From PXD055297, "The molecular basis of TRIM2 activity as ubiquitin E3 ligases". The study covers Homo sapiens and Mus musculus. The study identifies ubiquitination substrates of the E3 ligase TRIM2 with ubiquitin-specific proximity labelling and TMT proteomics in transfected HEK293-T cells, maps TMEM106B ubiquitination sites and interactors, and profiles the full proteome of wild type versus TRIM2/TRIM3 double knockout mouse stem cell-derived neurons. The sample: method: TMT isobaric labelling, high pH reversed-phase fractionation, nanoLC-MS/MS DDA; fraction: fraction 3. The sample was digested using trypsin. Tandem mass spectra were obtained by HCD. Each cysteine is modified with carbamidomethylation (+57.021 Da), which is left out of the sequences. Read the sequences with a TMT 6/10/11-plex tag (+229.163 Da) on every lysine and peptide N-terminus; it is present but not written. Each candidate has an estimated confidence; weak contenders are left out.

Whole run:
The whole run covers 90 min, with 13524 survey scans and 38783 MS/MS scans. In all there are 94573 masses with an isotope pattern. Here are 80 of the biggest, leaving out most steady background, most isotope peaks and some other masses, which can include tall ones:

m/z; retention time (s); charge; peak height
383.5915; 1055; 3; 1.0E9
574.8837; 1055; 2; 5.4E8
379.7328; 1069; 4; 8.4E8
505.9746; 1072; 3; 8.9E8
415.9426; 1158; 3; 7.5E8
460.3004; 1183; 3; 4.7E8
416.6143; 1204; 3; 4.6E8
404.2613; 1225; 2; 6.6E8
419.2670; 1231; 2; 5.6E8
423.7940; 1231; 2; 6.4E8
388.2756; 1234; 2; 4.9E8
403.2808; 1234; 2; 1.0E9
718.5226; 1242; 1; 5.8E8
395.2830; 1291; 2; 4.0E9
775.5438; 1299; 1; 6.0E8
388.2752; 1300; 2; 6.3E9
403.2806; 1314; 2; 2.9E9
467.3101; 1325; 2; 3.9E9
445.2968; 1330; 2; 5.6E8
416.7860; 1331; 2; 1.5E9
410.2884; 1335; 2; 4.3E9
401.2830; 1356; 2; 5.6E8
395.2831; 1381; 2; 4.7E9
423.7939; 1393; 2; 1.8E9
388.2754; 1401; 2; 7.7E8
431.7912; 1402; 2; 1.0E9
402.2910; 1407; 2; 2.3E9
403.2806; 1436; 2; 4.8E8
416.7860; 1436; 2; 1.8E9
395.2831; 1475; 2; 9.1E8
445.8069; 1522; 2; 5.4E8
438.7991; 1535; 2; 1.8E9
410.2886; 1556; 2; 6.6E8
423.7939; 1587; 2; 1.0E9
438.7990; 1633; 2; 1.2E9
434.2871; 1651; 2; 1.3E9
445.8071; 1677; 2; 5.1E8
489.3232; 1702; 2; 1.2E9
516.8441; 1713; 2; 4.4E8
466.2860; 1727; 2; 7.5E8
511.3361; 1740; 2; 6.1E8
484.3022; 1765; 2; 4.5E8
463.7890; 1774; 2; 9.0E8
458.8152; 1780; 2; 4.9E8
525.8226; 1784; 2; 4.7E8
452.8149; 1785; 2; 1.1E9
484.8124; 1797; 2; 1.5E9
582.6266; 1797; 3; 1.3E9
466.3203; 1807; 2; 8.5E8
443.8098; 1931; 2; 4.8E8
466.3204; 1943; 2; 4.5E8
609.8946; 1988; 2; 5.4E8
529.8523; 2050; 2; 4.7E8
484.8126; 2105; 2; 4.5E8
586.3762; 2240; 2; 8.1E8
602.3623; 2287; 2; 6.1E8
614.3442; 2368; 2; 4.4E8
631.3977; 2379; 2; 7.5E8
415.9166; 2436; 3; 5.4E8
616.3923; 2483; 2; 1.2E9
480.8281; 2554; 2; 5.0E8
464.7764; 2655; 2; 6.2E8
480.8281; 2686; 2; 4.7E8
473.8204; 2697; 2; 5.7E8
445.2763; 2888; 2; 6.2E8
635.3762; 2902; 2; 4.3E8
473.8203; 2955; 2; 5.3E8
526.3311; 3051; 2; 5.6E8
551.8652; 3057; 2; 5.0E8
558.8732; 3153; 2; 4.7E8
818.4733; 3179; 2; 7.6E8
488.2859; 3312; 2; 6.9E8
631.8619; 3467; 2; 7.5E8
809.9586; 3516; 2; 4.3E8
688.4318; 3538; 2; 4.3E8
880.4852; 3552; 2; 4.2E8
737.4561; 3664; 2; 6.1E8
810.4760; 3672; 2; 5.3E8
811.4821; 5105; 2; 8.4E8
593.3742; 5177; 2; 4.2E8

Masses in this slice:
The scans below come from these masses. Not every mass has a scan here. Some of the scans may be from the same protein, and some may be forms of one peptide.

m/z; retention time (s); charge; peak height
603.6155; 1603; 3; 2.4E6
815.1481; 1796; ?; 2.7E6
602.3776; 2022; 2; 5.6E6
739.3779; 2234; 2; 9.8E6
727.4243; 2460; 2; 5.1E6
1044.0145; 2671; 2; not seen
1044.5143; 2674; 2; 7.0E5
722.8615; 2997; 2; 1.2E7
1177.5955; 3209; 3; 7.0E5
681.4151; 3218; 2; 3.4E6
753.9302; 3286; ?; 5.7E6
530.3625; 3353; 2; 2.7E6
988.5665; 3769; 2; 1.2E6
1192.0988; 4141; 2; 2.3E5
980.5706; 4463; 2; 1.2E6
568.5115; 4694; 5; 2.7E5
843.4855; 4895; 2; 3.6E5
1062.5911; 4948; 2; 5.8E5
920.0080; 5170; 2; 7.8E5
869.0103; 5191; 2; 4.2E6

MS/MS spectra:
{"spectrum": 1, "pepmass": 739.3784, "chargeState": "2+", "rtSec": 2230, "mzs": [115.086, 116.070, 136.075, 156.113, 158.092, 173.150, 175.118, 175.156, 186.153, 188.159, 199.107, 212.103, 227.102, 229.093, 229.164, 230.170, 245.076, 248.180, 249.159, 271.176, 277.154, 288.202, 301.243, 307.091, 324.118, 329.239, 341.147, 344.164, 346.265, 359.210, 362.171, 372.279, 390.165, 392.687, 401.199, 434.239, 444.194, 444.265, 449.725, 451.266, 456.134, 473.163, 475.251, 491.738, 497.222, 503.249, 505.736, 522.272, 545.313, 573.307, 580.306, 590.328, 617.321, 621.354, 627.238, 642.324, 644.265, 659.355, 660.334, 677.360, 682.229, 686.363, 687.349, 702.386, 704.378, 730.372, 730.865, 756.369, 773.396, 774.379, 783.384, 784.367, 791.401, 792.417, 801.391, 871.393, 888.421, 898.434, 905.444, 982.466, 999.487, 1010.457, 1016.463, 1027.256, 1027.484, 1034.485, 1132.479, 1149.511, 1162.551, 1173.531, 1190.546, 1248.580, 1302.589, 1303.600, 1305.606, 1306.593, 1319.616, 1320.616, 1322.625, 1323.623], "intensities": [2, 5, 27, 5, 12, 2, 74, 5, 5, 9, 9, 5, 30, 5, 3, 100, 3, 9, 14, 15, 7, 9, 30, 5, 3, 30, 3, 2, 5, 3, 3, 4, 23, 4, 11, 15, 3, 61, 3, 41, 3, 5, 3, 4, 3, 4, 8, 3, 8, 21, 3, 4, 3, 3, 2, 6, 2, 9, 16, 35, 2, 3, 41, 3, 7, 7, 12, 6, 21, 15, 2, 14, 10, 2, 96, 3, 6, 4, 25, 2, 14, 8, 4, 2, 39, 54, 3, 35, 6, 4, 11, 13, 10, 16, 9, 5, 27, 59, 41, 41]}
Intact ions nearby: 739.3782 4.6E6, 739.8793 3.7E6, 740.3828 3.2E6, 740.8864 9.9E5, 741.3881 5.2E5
Candidate: VDENNPEYLR
Certainty: very strong, 99%
From: Alpha-adducin (Add1, Q9QYC0)
Peak assignments:
- immonium Y, 136.08
- y1-NH3, 158.09
- y1, 175.12
- int PE-CO, 199.11
- int NP, 212.10
- int PE, 227.10
- int NN, 229.09
- whole tag, 230.17
- int DE, 245.08
- int YL-CO, 249.16
- y2-NH3, 271.18
- int YL, 277.15
- y2, 288.20
- a1, 301.24
- b1, 329.24
- int NPE, 341.15
- int PEY, 390.17
- y3-NH3, 434.24
- b2, 444.27
- y3, 451.27
- int DENN, 473.16
- int PEYL, 503.25
- a3, 545.31
- b3, 573.31
- y4, 580.31
- y5-H2O, 659.36
- y5-NH3, 660.33
- y5, 677.36
- b4, 687.35
- precursor-H2O²⁺, 730.37
- precursor-NH3²⁺, 730.87
- y6-H2O, 773.40
- y6-NH3, 774.38
- b5-H2O, 783.38
- b5-NH3, 784.37
- y6, 791.40
- b5, 801.39
- y7-NH3, 888.42
- y7, 905.44
- a7, 999.49
- b7-NH3, 1010.46
- b7, 1027.48
- y8, 1034.49
- y9-NH3, 1132.48
- y9, 1149.51
- a8, 1162.55
- b8-NH3, 1173.53
- b8, 1190.55

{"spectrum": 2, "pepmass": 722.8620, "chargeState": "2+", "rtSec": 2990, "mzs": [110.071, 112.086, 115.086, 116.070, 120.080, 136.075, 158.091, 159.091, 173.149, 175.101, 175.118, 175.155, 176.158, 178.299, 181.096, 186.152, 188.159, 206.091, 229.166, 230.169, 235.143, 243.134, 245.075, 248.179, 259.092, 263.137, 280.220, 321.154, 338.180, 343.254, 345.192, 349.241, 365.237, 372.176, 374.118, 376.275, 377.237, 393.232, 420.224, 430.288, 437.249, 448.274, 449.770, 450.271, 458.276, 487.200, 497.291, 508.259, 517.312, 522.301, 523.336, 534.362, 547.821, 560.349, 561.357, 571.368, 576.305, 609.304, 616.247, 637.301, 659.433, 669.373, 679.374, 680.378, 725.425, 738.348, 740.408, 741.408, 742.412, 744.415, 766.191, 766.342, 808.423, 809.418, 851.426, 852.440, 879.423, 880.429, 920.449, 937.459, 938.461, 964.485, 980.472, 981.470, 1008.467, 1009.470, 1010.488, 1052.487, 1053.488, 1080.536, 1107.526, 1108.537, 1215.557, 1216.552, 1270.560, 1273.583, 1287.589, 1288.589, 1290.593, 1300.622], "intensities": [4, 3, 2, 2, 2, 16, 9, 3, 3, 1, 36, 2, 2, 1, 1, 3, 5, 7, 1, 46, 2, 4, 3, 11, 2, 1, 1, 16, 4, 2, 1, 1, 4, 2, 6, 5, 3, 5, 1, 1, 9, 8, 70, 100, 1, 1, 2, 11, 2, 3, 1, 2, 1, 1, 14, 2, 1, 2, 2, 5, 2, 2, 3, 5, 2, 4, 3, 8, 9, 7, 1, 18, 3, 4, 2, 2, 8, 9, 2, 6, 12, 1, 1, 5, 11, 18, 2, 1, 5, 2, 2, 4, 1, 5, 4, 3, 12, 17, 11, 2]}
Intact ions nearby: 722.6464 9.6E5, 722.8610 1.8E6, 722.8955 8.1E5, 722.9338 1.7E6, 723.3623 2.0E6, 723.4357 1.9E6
Candidate: YDEEIEVYR
Certainty: very strong, 99%
From: Transmembrane protein 201 (Tmem201, A2A8U2)
Peak assignments:
- immonium R-NH3, 112.09
- immonium Y, 136.08
- y1-NH3, 158.09
- y1, 175.12
- whole tag, 230.17
- y2-NH3, 321.15
- y2, 338.18
- a1, 365.24
- int EEI, 372.18
- int DEE, 374.12
- b1, 393.23
- y3-NH3, 420.22
- y3, 437.25
- int DEEI, 487.20
- b2, 508.26
- a3, 609.30
- b3, 637.30
- y5, 679.37
- a4, 738.35
- b4, 766.34
- y6, 808.42
- a5, 851.43
- b5, 879.42
- y7, 937.46
- a6, 980.47
- b6, 1008.47
- y8, 1052.49
- b7, 1107.53

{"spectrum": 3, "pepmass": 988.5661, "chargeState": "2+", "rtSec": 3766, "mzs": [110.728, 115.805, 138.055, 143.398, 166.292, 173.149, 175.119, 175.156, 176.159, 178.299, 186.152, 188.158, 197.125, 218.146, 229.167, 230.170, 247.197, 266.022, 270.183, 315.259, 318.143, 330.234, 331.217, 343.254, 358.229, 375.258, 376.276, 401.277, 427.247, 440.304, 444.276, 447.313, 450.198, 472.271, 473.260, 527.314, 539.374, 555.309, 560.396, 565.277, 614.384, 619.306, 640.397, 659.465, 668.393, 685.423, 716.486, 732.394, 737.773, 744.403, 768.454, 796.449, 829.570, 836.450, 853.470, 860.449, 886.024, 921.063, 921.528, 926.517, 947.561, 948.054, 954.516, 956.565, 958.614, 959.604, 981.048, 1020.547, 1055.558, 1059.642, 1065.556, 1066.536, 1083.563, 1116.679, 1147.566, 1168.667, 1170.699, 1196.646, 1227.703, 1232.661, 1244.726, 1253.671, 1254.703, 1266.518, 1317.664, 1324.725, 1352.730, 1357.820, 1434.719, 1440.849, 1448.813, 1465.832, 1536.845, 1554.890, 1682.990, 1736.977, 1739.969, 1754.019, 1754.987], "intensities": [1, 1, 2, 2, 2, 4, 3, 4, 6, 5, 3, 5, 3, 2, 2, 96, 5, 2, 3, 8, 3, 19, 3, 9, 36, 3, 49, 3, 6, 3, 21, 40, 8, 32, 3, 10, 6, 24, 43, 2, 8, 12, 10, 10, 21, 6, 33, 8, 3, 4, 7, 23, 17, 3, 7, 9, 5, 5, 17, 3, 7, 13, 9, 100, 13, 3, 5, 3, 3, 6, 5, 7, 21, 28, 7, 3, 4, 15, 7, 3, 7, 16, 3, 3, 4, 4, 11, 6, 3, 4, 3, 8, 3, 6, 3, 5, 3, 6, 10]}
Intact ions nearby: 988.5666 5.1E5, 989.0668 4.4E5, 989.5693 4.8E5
Candidate: QNM(ox)LQGTEIGVLAK
Certainty: very strong, 99%
From: GTP:AMP phosphotransferase AK3, mitochondrial (Ak3, Q9WTP7)
Peak assignments:
- whole tag, 230.17
- int IGV, 270.18
- a1, 330.23
- b1, 358.23
- y1, 376.28
- a2, 444.28
- y2, 447.31
- b2, 472.27
- b3-CH4SO, 555.31
- y3, 560.40
- b3, 619.31
- y4, 659.47
- b4-CH4SO, 668.39
- y5, 716.49
- b4, 732.39
- b5-CH4SO, 796.45
- y6, 829.57
- b6-CH4SO, 853.47
- b5, 860.45
- b7-CH4SO, 954.52
- precursor-CH4SO²⁺, 956.57
- y7, 958.61
- b8-CH4SO, 1083.56
- y9, 1116.68
- b8, 1147.57
- b9-CH4SO, 1196.65
- y10-NH3, 1227.70
- b10-CH4SO, 1253.67
- b10, 1317.66
- b11-CH4SO, 1352.73
- y11, 1357.82

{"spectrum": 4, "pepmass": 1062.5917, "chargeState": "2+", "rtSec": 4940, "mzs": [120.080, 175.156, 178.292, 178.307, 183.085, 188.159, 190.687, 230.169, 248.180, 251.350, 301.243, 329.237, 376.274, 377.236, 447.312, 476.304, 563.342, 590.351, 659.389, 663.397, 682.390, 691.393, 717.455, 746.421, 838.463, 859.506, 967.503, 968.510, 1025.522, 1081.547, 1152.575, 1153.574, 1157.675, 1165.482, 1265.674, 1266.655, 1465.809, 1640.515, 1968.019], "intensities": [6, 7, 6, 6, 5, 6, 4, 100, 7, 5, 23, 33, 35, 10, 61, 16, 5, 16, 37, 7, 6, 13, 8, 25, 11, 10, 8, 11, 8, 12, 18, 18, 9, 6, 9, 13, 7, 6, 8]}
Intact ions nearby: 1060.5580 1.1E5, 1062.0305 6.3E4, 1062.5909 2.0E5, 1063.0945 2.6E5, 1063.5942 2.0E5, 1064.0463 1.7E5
Candidate: none found

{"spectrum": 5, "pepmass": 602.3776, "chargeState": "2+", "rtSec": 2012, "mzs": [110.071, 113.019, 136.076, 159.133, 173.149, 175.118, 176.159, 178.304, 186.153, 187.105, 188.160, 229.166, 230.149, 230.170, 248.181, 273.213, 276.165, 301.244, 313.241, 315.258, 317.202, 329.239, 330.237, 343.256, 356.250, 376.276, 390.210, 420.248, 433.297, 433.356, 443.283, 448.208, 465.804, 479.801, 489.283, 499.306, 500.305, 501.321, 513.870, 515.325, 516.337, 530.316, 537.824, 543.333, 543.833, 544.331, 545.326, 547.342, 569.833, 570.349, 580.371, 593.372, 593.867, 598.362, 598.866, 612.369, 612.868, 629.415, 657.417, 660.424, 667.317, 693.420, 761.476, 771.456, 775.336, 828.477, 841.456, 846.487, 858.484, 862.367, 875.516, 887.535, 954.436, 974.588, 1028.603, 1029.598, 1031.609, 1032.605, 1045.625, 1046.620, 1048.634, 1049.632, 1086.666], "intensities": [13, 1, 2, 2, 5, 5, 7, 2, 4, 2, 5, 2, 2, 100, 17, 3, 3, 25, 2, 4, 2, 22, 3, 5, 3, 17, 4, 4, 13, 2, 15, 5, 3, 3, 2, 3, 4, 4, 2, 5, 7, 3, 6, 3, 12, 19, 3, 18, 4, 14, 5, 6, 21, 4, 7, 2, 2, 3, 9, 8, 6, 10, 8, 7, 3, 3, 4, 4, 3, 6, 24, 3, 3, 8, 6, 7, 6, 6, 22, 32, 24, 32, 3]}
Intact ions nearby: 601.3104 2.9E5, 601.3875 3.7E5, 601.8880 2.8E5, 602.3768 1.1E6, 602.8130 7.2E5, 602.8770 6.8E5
Candidate: VNTLNGK
Certainty: very strong, 99%
From: 26S proteasome non-ATPase regulatory subunit 4 (Psmd4, O35226) (or a close relative)
Peak assignments:
- whole tag, 230.17
- a1, 301.24
- b1, 329.24
- y1, 376.28
- y2, 433.30
- b2, 443.28
- a3, 516.34
- y3-NH3, 530.32
- b3, 544.33
- y3, 547.34
- precursor-H2O²⁺, 593.37
- precursor-NH3²⁺, 593.87
- a4, 629.42
- b4, 657.42
- y4, 660.42
- y5, 761.48
- b5, 771.46
- b6, 828.48
- y6-NH3, 858.48
- y6, 875.52

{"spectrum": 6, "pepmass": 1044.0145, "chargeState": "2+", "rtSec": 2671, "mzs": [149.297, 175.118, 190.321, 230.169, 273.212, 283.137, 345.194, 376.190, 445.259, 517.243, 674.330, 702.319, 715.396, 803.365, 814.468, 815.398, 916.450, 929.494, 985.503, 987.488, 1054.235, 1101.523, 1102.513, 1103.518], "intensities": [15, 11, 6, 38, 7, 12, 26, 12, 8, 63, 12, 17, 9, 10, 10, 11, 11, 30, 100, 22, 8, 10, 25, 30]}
Candidate: DGDGQTLAN(deam)GLGPVGESNR
Certainty: strong, 90%
From: Liprin-alpha-3 (Ppfia3, P60469)
Peak assignments:
- y1, 175.12
- whole tag, 230.17
- b1, 345.19
- y3, 376.19
- b3, 517.24
- a5, 674.33
- b5, 702.32
- b6, 803.37
- y8, 815.40
- b7, 916.45
- y10, 985.50
- b8, 987.49
- b9, 1102.51
- b9 M+1, 1103.52

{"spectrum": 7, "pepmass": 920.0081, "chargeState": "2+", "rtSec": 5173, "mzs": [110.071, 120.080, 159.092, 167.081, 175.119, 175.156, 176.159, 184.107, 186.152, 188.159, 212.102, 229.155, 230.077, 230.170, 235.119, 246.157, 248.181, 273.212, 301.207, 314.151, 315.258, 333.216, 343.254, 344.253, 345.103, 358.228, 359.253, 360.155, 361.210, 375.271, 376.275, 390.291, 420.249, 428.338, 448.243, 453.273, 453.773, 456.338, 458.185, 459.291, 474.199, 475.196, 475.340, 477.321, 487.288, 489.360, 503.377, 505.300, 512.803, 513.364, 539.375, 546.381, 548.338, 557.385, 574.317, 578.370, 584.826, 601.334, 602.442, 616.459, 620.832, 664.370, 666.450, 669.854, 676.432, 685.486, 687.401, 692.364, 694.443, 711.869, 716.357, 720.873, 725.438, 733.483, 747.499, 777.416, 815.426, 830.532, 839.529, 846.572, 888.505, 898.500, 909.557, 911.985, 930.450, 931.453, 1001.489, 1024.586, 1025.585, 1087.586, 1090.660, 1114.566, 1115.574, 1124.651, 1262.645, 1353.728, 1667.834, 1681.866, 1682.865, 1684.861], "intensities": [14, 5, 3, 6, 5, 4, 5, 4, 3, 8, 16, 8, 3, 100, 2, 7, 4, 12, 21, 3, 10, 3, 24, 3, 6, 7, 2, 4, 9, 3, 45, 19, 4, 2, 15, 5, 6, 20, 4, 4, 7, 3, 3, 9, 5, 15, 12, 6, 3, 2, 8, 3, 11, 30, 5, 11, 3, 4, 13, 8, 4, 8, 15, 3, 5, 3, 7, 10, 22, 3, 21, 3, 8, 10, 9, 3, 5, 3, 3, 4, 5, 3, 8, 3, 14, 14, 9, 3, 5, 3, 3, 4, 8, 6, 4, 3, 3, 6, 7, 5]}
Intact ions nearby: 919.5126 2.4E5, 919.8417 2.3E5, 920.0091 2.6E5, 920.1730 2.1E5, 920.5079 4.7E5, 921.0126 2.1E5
Candidate: AWNDVDALFTTK
Certainty: very strong, 99%
From: Spermatogenesis-defective protein 39 homolog (Vipas39, Q8BGQ1)
Peak assignments:
- immonium F, 120.08
- immonium W, 159.09
- whole tag, 230.17
- a1, 273.21
- b1, 301.21
- y1-NH3, 359.25
- y1, 376.28
- a2, 459.29
- y2, 477.32
- b2, 487.29
- y7²⁺, 512.80
- y3, 578.37
- b3, 601.33
- b4, 716.36
- y4, 725.44
- b5, 815.43
- y6, 909.56
- b6, 930.45
- b6 M+1, 931.45
- b7, 1001.49
- y7, 1024.59
- b8, 1114.57

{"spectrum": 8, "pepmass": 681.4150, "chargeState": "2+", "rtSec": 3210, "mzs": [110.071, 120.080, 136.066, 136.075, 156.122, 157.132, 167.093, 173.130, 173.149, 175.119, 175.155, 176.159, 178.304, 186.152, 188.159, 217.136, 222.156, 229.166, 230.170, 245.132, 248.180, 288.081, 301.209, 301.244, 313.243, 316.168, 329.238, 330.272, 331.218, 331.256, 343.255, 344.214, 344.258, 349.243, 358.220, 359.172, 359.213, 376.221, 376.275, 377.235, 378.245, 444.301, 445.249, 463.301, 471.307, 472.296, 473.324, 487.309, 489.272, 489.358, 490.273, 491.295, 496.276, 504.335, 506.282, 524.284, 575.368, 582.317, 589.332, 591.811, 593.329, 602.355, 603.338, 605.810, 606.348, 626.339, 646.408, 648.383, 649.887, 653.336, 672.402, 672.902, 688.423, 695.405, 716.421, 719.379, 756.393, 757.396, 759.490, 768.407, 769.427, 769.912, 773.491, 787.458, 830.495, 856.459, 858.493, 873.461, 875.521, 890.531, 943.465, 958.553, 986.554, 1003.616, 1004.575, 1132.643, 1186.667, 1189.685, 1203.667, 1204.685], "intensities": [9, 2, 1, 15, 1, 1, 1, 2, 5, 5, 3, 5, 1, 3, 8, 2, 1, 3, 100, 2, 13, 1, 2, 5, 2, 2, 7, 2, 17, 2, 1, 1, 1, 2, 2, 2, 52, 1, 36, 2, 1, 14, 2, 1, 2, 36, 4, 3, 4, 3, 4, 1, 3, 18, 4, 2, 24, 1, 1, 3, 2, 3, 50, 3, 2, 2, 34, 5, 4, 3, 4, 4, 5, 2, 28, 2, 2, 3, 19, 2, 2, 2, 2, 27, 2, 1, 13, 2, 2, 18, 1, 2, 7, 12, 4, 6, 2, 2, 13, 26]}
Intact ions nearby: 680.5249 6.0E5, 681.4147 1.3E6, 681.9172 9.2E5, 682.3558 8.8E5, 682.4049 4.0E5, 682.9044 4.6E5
Candidate: EIMIAAQK
Certainty: very strong, 99%
From: Cytochrome c oxidase subunit 5B, mitochondrial (Cox5b, P19536)
Peak assignments:
- int IM-CO, 217.14
- whole tag, 230.17
- int IM, 245.13
- int MIA, 316.17
- a1, 331.22
- b1, 359.21
- y1, 376.28
- a2, 444.30
- b2, 472.30
- y2-NH3, 487.31
- y2, 504.34
- y3, 575.37
- b3, 603.34
- y4, 646.41
- precursor-NH3²⁺, 672.90
- a4, 688.42
- b4, 716.42
- y5, 759.49
- b5, 787.46
- a6, 830.50
- b6, 858.49
- y6, 890.53
- a7, 958.55
- b7, 986.55
- y7, 1003.62

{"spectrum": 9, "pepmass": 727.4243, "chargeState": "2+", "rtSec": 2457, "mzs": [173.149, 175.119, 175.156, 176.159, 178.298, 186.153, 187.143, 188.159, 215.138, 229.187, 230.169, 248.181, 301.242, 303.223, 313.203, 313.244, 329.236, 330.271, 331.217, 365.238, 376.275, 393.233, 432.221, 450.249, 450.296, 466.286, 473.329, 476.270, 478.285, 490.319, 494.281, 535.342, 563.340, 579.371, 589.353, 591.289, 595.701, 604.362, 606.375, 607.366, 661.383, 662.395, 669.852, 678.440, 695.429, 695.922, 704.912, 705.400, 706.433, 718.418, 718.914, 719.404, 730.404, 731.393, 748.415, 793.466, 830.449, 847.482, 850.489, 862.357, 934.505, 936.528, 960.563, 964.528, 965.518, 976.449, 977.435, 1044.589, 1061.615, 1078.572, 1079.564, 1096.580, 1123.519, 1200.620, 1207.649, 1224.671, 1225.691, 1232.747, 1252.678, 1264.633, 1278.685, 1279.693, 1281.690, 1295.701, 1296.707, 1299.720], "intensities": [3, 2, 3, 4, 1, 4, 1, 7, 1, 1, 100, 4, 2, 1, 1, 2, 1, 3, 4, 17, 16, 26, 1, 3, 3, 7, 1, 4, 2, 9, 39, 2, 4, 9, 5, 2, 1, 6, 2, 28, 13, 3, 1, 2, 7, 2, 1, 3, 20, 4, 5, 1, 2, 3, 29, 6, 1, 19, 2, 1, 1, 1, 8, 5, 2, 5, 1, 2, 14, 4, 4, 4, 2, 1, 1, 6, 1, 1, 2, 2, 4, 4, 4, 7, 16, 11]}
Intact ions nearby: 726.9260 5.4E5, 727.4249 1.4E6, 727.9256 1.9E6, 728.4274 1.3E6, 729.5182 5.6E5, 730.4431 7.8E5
Candidate: YTIVSGNNK
Certainty: very strong, 99%
From: Protocadherin-9 (PCDH9, Q9HC56, Homo sapiens)
Peak assignments:
- int TI-CO, 187.14
- int TI, 215.14
- whole tag, 230.17
- a1, 365.24
- y1, 376.28
- b1, 393.23
- a2, 466.29
- b2-H2O, 476.27
- y2, 490.32
- b2, 494.28
- a3, 579.37
- b3-H2O, 589.35
- y3, 604.36
- b3, 607.37
- y4, 661.38
- a4, 678.44
- b4, 706.43
- precursor-H2O²⁺, 718.42
- precursor-NH3²⁺, 718.91
- y5-H2O, 730.40
- y5-NH3, 731.39
- y5, 748.42
- b5, 793.47
- y6-NH3, 830.45
- y6, 847.48
- b6, 850.49
- y7, 960.56
- b7, 964.53
- y8-NH3, 1044.59
- y8, 1061.62
- b8, 1078.57

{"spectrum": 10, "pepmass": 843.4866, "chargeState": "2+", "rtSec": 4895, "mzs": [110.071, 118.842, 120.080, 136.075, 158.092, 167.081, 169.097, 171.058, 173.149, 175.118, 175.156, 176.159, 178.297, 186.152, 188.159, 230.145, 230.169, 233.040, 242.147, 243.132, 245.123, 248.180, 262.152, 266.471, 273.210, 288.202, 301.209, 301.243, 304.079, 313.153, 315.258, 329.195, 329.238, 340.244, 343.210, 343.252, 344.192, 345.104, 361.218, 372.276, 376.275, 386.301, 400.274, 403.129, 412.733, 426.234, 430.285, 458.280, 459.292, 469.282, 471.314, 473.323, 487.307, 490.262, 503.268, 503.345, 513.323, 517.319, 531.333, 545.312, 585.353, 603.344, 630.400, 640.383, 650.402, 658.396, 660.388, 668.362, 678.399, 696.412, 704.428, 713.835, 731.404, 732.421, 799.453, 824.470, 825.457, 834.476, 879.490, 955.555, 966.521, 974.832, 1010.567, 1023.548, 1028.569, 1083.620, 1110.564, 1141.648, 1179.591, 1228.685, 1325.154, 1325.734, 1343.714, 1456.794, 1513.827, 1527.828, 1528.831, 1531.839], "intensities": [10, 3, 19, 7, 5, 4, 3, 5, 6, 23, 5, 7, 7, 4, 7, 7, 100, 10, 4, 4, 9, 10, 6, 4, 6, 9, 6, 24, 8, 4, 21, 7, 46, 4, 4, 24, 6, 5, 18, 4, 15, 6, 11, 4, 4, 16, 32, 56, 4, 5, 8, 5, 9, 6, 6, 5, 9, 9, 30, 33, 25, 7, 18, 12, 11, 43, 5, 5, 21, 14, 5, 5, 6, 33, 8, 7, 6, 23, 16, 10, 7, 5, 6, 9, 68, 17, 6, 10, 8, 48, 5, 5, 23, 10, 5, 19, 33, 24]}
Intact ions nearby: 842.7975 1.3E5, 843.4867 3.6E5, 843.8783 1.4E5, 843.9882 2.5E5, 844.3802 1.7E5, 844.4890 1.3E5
Candidate: LDSLPSLQIEVSR
Certainty: very strong, 99%
From: Nuclear cap-binding protein subunit 3 (Ncbp3, Q8BZR9)
Peak assignments:
- y1-NH3, 158.09
- y1, 175.12
- whole tag, 230.17
- int LQ, 242.15
- int IE, 243.13
- y2-NH3, 245.12
- y2, 262.15
- a1, 315.26
- y3-H2O, 343.21
- b1, 343.25
- y3-NH3, 344.19
- y3, 361.22
- int PSLQ, 426.23
- a2, 430.29
- b2, 458.28
- y4, 490.26
- a3, 517.32
- b3, 545.31
- y5, 603.34
- a4, 630.40
- b4-H2O, 640.38
- b4, 658.40
- int PSLQIE, 668.36
- y6, 731.40
- b6-H2O, 824.47
- precursor-H2O²⁺, 834.48
- b7, 955.56
- y9-H2O, 1010.57
- y9, 1028.57
- b8, 1083.62
- y10, 1141.65
- y11, 1228.69
- b10, 1325.73
- y12, 1343.71

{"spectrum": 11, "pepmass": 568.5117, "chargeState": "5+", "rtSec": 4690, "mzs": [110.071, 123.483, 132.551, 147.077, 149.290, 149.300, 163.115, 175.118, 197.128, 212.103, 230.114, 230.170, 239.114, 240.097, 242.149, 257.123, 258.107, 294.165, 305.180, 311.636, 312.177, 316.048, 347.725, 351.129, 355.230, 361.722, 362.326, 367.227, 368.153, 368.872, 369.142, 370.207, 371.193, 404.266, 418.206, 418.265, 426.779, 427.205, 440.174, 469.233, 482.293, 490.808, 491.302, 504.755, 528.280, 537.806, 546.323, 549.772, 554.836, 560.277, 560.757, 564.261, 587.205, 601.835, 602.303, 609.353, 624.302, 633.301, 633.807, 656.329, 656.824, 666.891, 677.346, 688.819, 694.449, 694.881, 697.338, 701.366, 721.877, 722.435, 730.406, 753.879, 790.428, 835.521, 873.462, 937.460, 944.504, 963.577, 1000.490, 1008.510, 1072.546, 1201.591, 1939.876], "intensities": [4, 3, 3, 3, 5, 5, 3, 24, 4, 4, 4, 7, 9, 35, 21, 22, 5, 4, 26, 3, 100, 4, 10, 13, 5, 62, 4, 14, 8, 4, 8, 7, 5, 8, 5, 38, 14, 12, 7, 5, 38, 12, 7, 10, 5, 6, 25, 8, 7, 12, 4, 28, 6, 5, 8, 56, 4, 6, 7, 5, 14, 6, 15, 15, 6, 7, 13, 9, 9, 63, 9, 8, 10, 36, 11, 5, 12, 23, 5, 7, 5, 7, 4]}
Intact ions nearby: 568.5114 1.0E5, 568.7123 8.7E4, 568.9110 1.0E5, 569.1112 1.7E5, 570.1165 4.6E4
Candidate: HLEILQQQLLQEQAM(ox)LLHDHR
Certainty: very strong, 99%
From: Mitogen-activated protein kinase kinase kinase kinase 4 (Map4k4, P97820)
Peak assignments:
- immonium H, 110.07
- y1, 175.12
- int QE-CO, 230.11
- whole tag, 230.17
- int QE-H2O, 240.10
- int LQ, 242.15
- int QQ, 257.12
- int QE, 258.11
- y2-H2O, 294.17
- b3²⁺, 305.18
- y2, 312.18
- int ILQ, 355.23
- b4²⁺, 361.72
- b1, 367.23
- int LQQ, 370.21
- int LQE, 371.19
- b5²⁺, 418.27
- y3, 427.21
- y7²⁺, 469.23
- b6²⁺, 482.29
- y8²⁺, 504.76
- b7-NH3²⁺, 537.81
- b7²⁺, 546.32
- y9-NH3²⁺, 560.28
- y4, 564.26
- b8-NH3²⁺, 601.84
- b3, 609.35
- y10-H2O²⁺, 624.30
- y10²⁺, 633.30
- y10²⁺ M+1, 633.81
- b9²⁺, 666.89
- y5, 677.35
- y11-NH3²⁺, 688.82
- y11²⁺, 697.34
- y12-CH4SO²⁺, 721.88
- b4, 722.44
- y12²⁺, 753.88
- y6, 790.43
- b5, 835.52
- y7-CH4SO, 873.46
- y7, 937.46
- y8-CH4SO, 944.50
- b6, 963.58
- y8, 1008.51

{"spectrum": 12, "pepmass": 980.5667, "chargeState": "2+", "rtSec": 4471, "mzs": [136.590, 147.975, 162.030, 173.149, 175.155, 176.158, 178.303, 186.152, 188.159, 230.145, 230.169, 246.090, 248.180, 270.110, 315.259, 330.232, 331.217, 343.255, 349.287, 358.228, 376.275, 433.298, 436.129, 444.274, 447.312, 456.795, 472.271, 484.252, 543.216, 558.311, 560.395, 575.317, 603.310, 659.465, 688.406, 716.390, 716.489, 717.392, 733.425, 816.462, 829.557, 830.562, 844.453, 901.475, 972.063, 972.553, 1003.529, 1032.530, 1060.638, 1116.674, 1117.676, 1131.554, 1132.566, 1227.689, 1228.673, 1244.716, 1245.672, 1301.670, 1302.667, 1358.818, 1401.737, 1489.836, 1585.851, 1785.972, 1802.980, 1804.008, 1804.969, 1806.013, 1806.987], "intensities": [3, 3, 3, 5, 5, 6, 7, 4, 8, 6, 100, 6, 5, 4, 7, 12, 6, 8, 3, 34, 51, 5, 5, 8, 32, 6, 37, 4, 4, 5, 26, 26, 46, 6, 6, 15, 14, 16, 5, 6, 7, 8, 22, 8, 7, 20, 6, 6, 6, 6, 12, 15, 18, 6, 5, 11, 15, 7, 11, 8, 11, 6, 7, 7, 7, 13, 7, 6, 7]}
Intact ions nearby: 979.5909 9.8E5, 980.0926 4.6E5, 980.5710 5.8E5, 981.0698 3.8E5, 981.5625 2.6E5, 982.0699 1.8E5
Relative to scan 3, this peptide measures about 16.00 Da lighter. The peaks in common include that scan's b1, b2, y1, y2, y3, y4, y5 and y9. Moved by the same mass: scan 3's b3 to 603.31, b4 to 716.39, b5 to 844.45, b8 to 1131.55, b10 to 1301.67.
Candidate: QNMLQGTEIGVLAK
Certainty: very strong, 99%
From: GTP:AMP phosphotransferase AK3, mitochondrial (Ak3, Q9WTP7)
Peak assignments:
- whole tag, 230.17
- int NM, 246.09
- a1, 330.23
- b1, 358.23
- y1, 376.28
- a2, 444.27
- y2, 447.31
- b2, 472.27
- y3, 560.40
- a3, 575.32
- b3, 603.31
- y4, 659.47
- b4, 716.39
- y5, 716.49
- a5, 816.46
- b5, 844.45
- b6, 901.48
- y9, 1116.67
- b8, 1131.55
- b8 M+1, 1132.57
- b10, 1301.67

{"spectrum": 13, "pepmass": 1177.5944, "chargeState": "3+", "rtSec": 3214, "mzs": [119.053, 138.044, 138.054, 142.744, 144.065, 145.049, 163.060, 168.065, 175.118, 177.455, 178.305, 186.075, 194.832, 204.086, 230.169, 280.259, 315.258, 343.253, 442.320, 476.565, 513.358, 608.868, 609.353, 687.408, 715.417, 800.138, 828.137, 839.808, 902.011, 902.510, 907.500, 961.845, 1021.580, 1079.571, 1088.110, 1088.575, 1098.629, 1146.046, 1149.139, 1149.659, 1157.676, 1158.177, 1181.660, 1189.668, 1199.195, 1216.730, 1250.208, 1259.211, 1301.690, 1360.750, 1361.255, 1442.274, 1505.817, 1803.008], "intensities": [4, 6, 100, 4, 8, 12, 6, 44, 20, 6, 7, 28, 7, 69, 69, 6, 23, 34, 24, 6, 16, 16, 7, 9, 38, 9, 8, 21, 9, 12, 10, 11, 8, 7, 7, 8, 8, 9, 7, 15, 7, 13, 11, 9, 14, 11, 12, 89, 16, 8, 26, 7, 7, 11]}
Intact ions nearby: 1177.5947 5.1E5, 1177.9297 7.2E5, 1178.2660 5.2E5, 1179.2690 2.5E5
Candidate: IVASDSGKPSLN(HexNAc2Hex5)QTALVR
Certainty: strong, 90%
From: Protocadherin-9 (PCDH9, Q9HC56, Homo sapiens)
Peak assignments:
- oxonium HexNAc fragment, 138.05
- oxonium HexNAc fragment, 144.07
- oxonium HexNAc-2H2O, 168.07
- y1, 175.12
- oxonium HexNAc-H2O, 186.08
- oxonium HexNAc, 204.09
- whole tag, 230.17
- a1, 315.26
- b1, 343.25
- b2, 442.32
- b3, 513.36
- b8²⁺, 608.87
- y6, 687.41
- b5, 715.42
- Y1³⁺, 839.81
- Y2³⁺, 907.50
- y10, 1098.63
- Y0²⁺, 1157.68
- Y0²⁺ M+1, 1158.18
- b8, 1216.73
- Y1²⁺, 1259.21
- Y2²⁺, 1360.75
- Y2²⁺ M+1, 1361.26

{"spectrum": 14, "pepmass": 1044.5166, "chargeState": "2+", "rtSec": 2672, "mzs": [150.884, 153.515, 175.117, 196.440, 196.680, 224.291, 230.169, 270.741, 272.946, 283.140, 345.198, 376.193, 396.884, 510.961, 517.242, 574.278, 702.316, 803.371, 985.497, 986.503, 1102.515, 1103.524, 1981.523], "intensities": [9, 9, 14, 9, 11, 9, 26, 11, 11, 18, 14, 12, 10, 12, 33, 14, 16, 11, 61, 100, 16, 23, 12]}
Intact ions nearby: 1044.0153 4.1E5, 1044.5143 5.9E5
Candidate: DGDGQTLAN(deam)GLGPVGESNR via the M+1 peak
Certainty: moderate, 80%
From: Liprin-alpha-3 (Ppfia3, P60469), if the peptide is right
Peak assignments:
- y1, 175.12
- whole tag, 230.17
- b1, 345.20
- y3, 376.19
- b3, 517.24
- b5, 702.32
- b6, 803.37
- y10, 985.50
- y10 M+1, 986.50
- b9, 1102.52
- b9 M+1, 1103.52

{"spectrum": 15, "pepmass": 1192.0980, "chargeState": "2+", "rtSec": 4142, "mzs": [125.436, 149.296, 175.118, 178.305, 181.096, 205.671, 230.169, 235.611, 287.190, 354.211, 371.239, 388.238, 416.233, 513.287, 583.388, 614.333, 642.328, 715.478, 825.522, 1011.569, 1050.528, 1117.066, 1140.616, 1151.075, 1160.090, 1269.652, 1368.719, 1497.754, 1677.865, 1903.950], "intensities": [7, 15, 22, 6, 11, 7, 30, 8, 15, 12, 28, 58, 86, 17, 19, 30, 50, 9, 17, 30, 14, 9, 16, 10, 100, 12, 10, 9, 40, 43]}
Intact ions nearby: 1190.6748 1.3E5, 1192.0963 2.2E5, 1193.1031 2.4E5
Candidate: GEPEPM(ox)EVEEGELEIVPVR
Certainty: very strong, 99%
From: Nuclear cap-binding protein subunit 3 (Ncbp3, Q8BZR9)
Peak assignments:
- y1, 175.12
- whole tag, 230.17
- b1, 287.19
- y3-NH3, 354.21
- y3, 371.24
- a2, 388.24
- b2, 416.23
- b3, 513.29
- y5, 583.39
- a4, 614.33
- b4, 642.33
- y7, 825.52
- y9, 1011.57
- b8-CH4SO, 1050.53
- y10, 1140.62
- precursor-CH4SO²⁺, 1160.09
- y11, 1269.65
- y12, 1368.72
- y13, 1497.75
- y15-CH4SO, 1677.87
- y17-CH4SO, 1903.95

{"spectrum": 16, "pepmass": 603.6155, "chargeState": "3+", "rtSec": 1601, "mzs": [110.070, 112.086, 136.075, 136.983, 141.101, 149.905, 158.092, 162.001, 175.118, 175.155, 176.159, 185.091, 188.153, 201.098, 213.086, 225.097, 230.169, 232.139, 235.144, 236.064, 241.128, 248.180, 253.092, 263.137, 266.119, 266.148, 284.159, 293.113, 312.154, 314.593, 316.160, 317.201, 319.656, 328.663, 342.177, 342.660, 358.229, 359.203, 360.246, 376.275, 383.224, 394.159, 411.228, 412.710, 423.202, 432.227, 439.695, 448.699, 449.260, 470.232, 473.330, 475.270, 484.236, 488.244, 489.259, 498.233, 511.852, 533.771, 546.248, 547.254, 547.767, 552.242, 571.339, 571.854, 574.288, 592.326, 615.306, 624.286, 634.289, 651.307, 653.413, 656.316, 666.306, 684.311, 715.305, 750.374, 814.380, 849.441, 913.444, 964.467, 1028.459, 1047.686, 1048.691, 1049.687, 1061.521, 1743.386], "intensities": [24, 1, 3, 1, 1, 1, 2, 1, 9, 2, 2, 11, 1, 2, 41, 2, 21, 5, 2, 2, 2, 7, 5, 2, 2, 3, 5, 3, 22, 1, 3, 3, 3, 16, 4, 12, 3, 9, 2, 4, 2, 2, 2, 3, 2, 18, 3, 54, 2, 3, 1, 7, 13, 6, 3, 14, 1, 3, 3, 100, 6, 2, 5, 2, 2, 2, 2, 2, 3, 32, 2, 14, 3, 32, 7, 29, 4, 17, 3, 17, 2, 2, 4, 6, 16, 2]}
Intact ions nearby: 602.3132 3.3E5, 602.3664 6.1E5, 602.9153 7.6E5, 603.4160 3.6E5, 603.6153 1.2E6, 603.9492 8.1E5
Candidate: SDDHPDVVYETM(ox)R
Certainty: very strong, 99%
From: DCC-interacting protein 13-alpha (Appl1, Q8K3H0)
Peak assignments:
- immonium H, 110.07
- immonium R-NH3, 112.09
- immonium Y, 136.08
- y1-NH3, 158.09
- y1, 175.12
- int PD-CO, 185.09
- int PD, 213.09
- int DH-CO, 225.10
- whole tag, 230.17
- int VY-CO, 235.14
- int DH, 253.09
- int VY, 263.14
- int YE, 293.11
- int PDV, 312.15
- b1, 317.20
- b4²⁺, 342.66
- y3-CH4SO, 359.20
- int YET, 394.16
- y3, 423.20
- b2, 432.23
- b6-H2O²⁺, 439.70
- b6²⁺, 448.70
- y4-CH4SO, 488.24
- b7²⁺, 498.23
- b3, 547.25
- b8²⁺, 547.77
- y4, 552.24
- int PDVVY, 574.29
- y5-CH4SO, 651.31
- a4, 656.32
- b4-H2O, 666.31
- b4, 684.31
- y5, 715.31
- y6-CH4SO, 750.37
- y6, 814.38
- y7-CH4SO, 849.44
- y7, 913.44
- y8-CH4SO, 964.47
- y8, 1028.46
- y9-CH4SO, 1061.52

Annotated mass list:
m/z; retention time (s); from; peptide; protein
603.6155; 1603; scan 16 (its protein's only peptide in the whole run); SDDHPDVVYETM(ox)R; Appl1 (rests on one peptide)
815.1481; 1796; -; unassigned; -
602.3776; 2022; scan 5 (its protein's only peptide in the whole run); VNTLNGK; Psmd4 (or a close relative) (rests on one peptide)
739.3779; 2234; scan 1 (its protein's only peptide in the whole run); VDENNPEYLR; Add1 (rests on one peptide)
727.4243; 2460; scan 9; YTIVSGNNK; PCDH9
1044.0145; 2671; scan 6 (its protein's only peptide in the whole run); DGDGQTLAN(deam)GLGPVGESNR; Ppfia3 (rests on one peptide)
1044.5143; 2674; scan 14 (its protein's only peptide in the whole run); DGDGQTLAN(deam)GLGPVGESNR via the M+1 peak (uncertain); Ppfia3, if the peptide is right (rests on one peptide)
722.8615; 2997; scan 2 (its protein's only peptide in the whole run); YDEEIEVYR; Tmem201 (rests on one peptide)
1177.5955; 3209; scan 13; IVASDSGKPSLN(HexNAc2Hex5)QTALVR; PCDH9
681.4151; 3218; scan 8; EIMIAAQK; Cox5b
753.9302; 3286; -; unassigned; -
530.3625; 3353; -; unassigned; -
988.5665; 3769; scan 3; QNM(ox)LQGTEIGVLAK; Ak3
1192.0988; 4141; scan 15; GEPEPM(ox)EVEEGELEIVPVR; Ncbp3
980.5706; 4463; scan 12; QNMLQGTEIGVLAK; Ak3
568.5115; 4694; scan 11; HLEILQQQLLQEQAM(ox)LLHDHR; Map4k4
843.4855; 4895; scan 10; LDSLPSLQIEVSR; Ncbp3
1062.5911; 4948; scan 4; unassigned; -
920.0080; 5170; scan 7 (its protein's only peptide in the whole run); AWNDVDALFTTK; Vipas39 (rests on one peptide)
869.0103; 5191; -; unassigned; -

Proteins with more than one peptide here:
- Scans 9 and 13: 2 peptides of Protocadherin-9 (PCDH9, Q9HC56, Homo sapiens). These scans cover residues 439-456 and 715-723 of its 1237 residues.
- Scans 10 and 15: 2 peptides of Nuclear cap-binding protein subunit 3 (Ncbp3, Q8BZR9). These scans cover residues 35-53 and 593-605 of its 615 residues.